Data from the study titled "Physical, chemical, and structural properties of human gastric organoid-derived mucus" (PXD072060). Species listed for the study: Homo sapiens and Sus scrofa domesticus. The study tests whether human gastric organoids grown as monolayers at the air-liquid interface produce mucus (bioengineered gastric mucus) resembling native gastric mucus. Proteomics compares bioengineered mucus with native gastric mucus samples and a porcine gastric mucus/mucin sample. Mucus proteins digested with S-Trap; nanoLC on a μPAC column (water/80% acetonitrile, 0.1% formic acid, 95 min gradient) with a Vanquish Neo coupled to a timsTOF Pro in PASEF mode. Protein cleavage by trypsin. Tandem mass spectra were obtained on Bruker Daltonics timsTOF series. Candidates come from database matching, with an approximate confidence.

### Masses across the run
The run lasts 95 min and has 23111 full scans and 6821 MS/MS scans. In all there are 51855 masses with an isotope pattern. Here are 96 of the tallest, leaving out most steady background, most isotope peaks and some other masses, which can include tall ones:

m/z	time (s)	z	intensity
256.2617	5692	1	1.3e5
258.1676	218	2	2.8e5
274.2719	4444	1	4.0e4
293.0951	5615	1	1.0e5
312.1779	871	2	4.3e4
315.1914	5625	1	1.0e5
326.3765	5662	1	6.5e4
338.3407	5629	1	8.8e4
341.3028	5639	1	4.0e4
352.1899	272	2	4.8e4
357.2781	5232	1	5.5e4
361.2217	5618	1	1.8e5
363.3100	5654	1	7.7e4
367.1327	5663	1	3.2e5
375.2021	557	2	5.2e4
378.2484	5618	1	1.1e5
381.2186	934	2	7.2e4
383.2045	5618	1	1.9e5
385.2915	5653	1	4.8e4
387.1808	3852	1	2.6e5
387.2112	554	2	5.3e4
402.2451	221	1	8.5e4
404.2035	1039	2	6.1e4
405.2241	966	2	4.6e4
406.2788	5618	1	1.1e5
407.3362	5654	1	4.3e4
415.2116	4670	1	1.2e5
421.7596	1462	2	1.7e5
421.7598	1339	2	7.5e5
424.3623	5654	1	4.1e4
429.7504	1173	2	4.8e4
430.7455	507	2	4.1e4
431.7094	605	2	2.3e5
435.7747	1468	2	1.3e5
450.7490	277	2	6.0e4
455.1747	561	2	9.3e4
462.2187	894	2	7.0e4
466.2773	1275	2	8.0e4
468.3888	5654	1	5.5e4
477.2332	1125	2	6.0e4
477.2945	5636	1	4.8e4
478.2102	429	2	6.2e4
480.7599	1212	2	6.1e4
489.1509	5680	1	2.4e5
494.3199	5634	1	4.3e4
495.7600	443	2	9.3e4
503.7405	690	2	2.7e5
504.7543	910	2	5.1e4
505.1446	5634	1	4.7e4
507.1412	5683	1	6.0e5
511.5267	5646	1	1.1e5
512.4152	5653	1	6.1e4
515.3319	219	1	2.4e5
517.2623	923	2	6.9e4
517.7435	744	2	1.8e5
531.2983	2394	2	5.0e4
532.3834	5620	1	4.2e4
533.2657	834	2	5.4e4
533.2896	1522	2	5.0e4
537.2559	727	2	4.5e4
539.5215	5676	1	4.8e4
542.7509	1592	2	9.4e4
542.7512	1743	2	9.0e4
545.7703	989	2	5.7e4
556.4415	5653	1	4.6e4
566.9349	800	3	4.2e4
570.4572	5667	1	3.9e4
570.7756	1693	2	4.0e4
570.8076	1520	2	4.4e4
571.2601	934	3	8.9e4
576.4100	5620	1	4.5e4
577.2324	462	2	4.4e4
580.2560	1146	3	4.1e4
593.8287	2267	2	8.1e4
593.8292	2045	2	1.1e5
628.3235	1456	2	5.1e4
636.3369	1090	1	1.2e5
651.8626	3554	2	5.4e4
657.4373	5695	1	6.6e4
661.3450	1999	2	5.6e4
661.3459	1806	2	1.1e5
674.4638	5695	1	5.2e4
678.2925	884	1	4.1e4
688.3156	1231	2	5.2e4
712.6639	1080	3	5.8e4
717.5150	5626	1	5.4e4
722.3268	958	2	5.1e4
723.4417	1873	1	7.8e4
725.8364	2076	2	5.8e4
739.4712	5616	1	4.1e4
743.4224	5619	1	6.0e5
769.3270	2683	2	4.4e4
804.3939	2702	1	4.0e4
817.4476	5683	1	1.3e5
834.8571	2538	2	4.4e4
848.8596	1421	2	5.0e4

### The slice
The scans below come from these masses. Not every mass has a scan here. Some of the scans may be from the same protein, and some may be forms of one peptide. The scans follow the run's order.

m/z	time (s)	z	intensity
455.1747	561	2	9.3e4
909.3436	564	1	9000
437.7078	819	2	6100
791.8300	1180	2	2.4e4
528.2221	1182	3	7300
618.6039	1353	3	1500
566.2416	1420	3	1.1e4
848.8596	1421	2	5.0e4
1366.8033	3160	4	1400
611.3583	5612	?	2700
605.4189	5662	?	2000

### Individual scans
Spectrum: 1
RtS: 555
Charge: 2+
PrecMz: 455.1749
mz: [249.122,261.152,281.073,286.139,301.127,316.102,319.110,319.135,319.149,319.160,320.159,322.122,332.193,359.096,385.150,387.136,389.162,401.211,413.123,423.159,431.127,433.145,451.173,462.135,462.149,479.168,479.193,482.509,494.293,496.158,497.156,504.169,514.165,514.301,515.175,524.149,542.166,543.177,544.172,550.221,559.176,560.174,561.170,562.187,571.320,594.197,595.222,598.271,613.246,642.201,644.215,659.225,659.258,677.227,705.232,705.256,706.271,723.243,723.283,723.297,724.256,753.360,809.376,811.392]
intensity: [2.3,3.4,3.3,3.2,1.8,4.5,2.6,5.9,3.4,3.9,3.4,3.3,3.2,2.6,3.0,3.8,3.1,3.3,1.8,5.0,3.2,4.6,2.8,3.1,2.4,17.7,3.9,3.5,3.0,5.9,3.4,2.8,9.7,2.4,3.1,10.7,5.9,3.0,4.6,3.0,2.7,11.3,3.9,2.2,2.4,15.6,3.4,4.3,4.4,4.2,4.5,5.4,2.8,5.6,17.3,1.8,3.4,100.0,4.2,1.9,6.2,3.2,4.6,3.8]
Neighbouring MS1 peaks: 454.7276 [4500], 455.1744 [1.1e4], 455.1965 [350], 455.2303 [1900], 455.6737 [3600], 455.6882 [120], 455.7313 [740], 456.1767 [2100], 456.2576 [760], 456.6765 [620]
Assignment: SVEDC[+57.0215]HY
ID confidence: 0.95
Fragment annotation:
* 301.13 = y2-H2O
* 319.14 = y2
* 413.12 = DC[+57.0215]H internal
* 479.17 = y3
* 542.17 = EDC[+57.0215]H internal
* 594.20 = y4
* 705.23 = y5-H2O
* 723.24 = y5

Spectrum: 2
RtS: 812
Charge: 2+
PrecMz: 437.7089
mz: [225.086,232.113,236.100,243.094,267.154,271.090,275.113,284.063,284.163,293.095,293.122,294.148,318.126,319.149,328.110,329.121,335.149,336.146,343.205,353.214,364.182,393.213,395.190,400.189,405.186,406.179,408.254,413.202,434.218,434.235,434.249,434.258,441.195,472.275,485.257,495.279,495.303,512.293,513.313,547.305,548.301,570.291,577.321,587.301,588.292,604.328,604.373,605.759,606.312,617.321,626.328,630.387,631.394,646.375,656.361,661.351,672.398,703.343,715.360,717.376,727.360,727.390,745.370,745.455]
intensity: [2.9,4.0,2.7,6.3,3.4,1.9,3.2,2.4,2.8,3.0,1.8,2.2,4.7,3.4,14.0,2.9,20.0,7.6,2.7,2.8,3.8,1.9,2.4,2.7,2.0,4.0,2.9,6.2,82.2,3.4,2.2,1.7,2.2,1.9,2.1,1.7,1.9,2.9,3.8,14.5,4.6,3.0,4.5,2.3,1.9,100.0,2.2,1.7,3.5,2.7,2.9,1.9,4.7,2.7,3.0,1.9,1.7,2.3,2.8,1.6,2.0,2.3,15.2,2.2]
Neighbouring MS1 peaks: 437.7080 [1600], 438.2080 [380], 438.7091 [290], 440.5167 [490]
Assignment: [-17.0265]-QESLVC[+57.0215]R
ID confidence: 0.70
Could also be: anything else [0.30]
Fragment annotation:
* 318.13 = y2-NH3
* 328.11 = b3
* 335.15 = y2
* 413.20 = a4
* 434.22 = y3
* 441.20 = b4
* 547.31 = y4
* 745.37 = y6-H2O

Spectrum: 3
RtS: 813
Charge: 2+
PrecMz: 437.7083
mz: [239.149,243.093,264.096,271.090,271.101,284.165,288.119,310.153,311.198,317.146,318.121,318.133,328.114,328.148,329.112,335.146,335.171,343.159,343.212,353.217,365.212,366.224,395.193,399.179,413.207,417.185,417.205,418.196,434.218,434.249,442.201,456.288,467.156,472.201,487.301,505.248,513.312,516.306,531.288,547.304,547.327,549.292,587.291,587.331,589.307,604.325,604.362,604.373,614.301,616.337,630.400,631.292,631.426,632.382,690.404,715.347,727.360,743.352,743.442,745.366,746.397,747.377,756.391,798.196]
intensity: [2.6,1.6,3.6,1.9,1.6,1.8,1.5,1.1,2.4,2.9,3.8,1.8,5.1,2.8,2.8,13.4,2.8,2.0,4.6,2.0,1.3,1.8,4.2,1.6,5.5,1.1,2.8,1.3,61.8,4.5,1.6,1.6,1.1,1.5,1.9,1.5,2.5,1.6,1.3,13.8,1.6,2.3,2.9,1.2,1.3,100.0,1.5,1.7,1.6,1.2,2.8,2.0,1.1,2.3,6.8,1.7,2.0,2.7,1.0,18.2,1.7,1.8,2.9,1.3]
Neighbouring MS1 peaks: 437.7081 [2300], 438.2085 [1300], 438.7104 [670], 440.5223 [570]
Assignment: [-17.0265]-QESLVC[+57.0215]R
ID confidence: 0.80
Could also be: anything else [0.20]
Fragment annotation:
* 318.12 = y2-NH3
* 328.11 = b3
* 335.15 = y2
* 417.19 = y3-NH3
* 434.22 = y3
* 547.30 = y4
* 745.37 = y6-H2O

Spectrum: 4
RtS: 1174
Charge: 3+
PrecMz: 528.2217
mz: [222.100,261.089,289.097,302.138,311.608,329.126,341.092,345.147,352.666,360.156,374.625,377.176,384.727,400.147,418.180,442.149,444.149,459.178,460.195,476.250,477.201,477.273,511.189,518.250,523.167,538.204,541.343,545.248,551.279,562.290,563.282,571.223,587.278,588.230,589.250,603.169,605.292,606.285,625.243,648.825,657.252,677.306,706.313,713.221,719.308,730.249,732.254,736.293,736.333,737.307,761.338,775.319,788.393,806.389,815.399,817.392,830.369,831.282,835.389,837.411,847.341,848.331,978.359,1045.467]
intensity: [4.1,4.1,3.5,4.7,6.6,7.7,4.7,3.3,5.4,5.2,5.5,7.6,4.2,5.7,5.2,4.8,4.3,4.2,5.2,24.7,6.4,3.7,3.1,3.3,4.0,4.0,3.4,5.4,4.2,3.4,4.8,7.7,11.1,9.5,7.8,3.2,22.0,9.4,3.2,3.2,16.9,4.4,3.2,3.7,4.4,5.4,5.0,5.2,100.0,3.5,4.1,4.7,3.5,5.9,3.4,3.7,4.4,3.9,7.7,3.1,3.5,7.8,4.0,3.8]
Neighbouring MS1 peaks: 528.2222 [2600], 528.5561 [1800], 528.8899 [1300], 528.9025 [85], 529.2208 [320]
Assignment: QESDQC[+57.0215]VMEVSDR
ID confidence: 0.99
Fragment annotation:
* 289.10 = QC[+57.0215] internal
* 302.14 = VSD internal
* 345.15 = b3
* 360.16 = y3-NH3
* 377.18 = y3
* 442.15 = b4-H2O
* 476.25 = y4
* 587.28 = y5-H2O
* 588.23 = b5
* 605.29 = y5
* 719.31 = y6-NH3
* 730.25 = b6-H2O
* 736.33 = y6
* 817.39 = y7-H2O
* 835.39 = y7
* 847.34 = b7
* 978.36 = b8

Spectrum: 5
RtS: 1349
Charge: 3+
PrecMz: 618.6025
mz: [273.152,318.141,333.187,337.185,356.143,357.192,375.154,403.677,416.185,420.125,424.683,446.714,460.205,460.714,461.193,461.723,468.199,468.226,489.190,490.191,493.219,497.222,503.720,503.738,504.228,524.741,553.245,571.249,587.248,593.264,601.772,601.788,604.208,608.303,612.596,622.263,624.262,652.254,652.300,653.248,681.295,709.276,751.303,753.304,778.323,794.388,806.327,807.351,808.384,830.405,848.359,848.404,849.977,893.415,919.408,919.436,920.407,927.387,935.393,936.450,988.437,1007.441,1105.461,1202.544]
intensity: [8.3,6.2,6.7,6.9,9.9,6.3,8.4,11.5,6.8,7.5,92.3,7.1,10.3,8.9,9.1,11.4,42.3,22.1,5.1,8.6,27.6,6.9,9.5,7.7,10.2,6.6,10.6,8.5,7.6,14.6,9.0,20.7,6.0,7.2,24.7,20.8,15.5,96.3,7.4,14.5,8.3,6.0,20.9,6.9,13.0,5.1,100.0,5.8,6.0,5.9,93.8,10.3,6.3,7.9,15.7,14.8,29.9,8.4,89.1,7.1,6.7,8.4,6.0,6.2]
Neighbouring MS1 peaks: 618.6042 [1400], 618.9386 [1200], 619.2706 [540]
Assignment: RN[+0.9840]C[+57.0215]GYPGISPEEC[+57.0215]ASR
ID confidence: 0.98
Fragment annotation:
* 333.19 = y3
* 356.14 = PEE internal
* 375.15 = b6²⁺
* 424.68 = y7²⁺
* 460.21 = b8²⁺
* 461.19 = a4
* 468.20 = y8²⁺
* 489.19 = b4
* 493.22 = y4
* 503.72 = b9²⁺
* 524.74 = y9²⁺
* 553.25 = y10²⁺
* 593.26 = y11-NH3²⁺
* 601.77 = y11²⁺
* 612.60 = prec-H2O³⁺
* 622.26 = y5
* 652.25 = b5
* 681.30 = b12²⁺
* 751.30 = y6
* 806.33 = b7
* 848.36 = y7
* 919.41 = b8
* 935.39 = y8
* 988.44 = b9-H2O
* 1202.54 = y11

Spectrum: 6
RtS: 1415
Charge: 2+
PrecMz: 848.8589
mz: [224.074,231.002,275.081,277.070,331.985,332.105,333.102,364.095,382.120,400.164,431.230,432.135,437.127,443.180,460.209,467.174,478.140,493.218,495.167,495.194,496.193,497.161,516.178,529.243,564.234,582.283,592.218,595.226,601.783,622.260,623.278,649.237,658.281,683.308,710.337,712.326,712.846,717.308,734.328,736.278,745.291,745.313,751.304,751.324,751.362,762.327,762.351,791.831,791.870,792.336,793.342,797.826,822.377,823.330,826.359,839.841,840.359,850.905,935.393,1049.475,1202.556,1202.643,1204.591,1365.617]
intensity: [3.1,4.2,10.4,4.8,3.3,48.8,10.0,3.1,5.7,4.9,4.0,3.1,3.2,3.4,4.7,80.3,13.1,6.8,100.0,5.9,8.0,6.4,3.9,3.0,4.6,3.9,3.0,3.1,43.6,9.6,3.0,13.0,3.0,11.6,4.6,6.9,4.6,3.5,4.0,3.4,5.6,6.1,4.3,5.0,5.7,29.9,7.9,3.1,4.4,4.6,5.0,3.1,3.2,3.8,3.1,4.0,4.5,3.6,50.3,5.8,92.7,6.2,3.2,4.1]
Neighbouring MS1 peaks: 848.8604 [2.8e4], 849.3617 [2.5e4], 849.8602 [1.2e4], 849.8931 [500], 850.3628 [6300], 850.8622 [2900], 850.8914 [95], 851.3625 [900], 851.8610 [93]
Compared with scan 5, the neutral mass is about 157.08 Da lighter. The peaks in common include that scan's y4, y5, y6, y8, y11 and y11²⁺. Shifted by that mass: scan 5's b4 to 332.11 (b3 here), b5 to 495.17 (b4 here), b7 to 649.24 (b6 here), b8 to 762.33 (b7 here).
Assignment: NC[+57.0215]GYPGISPEEC[+57.0215]ASR
ID confidence: 0.99
Fragment annotation:
* 275.08 = b2
* 332.11 = b3
* 431.23 = YPGI internal
* 443.18 = SPEE internal
* 467.17 = a4
* 478.14 = b4-NH3
* 493.22 = y4
* 495.17 = b4
* 516.18 = PEEC[+57.0215] internal
* 592.22 = b5
* 601.78 = y11²⁺
* 622.26 = y5
* 649.24 = b6
* 683.31 = y12²⁺
* 734.33 = a7
* 745.29 = b7-NH3
* 751.30 = y6
* 762.33 = b7
* 791.83 = y14²⁺
* 792.34 = y14²⁺ iso1
* 839.84 = prec-H2O²⁺
* 840.36 = prec-NH3²⁺
* 935.39 = y8
* 1202.56 = y11
* 1365.62 = y12

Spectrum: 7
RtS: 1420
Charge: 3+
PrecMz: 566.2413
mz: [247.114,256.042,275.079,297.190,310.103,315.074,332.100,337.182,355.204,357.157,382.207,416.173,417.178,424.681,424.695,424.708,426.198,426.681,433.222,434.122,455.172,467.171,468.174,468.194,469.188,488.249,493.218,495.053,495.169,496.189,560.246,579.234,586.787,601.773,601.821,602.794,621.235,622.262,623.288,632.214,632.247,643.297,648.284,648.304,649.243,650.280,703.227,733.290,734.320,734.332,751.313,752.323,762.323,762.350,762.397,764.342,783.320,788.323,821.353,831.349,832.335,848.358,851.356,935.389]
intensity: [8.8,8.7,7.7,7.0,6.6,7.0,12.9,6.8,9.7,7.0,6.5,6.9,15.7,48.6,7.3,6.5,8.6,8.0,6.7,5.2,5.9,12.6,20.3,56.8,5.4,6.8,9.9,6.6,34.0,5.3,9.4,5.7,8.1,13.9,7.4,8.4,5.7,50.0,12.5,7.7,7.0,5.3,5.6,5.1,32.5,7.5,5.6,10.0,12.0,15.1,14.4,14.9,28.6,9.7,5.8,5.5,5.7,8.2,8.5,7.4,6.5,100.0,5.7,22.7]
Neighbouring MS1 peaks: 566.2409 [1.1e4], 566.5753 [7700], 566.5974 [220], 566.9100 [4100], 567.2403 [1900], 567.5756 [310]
The same neutral mass as scan 6, in a different charge state and at about the same time. Shared peaks include that scan's b4, b6, b7, y4, y5, y6, y8 and y11²⁺.
Assignment: NC[+57.0215]GYPGISPEEC[+57.0215]ASR
ID confidence: 0.99
Fragment annotation:
* 247.11 = y4²⁺
* 275.08 = b2
* 315.07 = b3-NH3
* 332.10 = b3
* 416.17 = y7-NH3²⁺
* 424.68 = y7²⁺
* 467.17 = a4
* 468.19 = y8²⁺
* 493.22 = y4
* 495.17 = b4
* 560.25 = prec-H2O³⁺
* 601.77 = y11²⁺
* 622.26 = y5
* 632.21 = b6-NH3
* 649.24 = b6
* 733.29 = y6-H2O
* 734.33 = a7
* 751.31 = y6
* 762.32 = b7
* 783.32 = y14-NH3²⁺
* 831.35 = b8-H2O
* 832.34 = b8-NH3
* 848.36 = y7
* 935.39 = y8

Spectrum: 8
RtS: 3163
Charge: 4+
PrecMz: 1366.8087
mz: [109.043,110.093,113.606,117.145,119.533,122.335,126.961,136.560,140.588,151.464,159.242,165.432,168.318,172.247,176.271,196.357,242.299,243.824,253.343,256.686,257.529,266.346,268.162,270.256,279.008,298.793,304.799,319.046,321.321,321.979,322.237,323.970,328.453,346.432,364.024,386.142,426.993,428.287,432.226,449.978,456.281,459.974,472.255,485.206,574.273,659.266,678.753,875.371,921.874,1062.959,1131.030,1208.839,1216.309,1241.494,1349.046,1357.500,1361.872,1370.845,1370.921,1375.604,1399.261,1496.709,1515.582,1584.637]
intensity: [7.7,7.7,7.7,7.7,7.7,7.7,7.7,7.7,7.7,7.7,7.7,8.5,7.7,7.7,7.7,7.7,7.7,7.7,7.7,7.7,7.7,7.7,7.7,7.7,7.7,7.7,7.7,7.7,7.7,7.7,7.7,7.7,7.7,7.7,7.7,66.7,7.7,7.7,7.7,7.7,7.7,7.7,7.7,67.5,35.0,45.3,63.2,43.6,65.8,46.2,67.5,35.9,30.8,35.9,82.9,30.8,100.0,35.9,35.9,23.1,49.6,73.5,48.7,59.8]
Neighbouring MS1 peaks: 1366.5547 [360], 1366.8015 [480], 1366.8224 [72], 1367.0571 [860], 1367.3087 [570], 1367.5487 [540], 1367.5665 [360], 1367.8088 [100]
Assignment: unassigned

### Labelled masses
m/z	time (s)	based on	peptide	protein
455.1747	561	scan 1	SVEDC[+57.0215]HY	TFF2
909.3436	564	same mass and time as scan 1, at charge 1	SVEDC[+57.0215]HY	TFF2
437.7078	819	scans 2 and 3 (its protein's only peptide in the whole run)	[-17.0265]-QESLVC[+57.0215]R (uncertain)	SPTA1, if the peptide is right (rests on one peptide)
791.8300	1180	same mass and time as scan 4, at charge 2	QESDQC[+57.0215]VMEVSDR	TFF2
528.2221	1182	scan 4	QESDQC[+57.0215]VMEVSDR	TFF2
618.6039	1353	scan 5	RN[+0.9840]C[+57.0215]GYPGISPEEC[+57.0215]ASR	TFF2
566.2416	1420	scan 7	NC[+57.0215]GYPGISPEEC[+57.0215]ASR	TFF2
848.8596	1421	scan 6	NC[+57.0215]GYPGISPEEC[+57.0215]ASR	TFF2
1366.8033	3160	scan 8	unknown	-
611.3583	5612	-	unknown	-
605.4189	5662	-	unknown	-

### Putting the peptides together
- Scans 1, 4, 5, 6 and 7: 4 peptides of Trefoil factor 2 (TFF2, Q03403). These scans cover residues 76-104 and 123-129 of its 129 residues.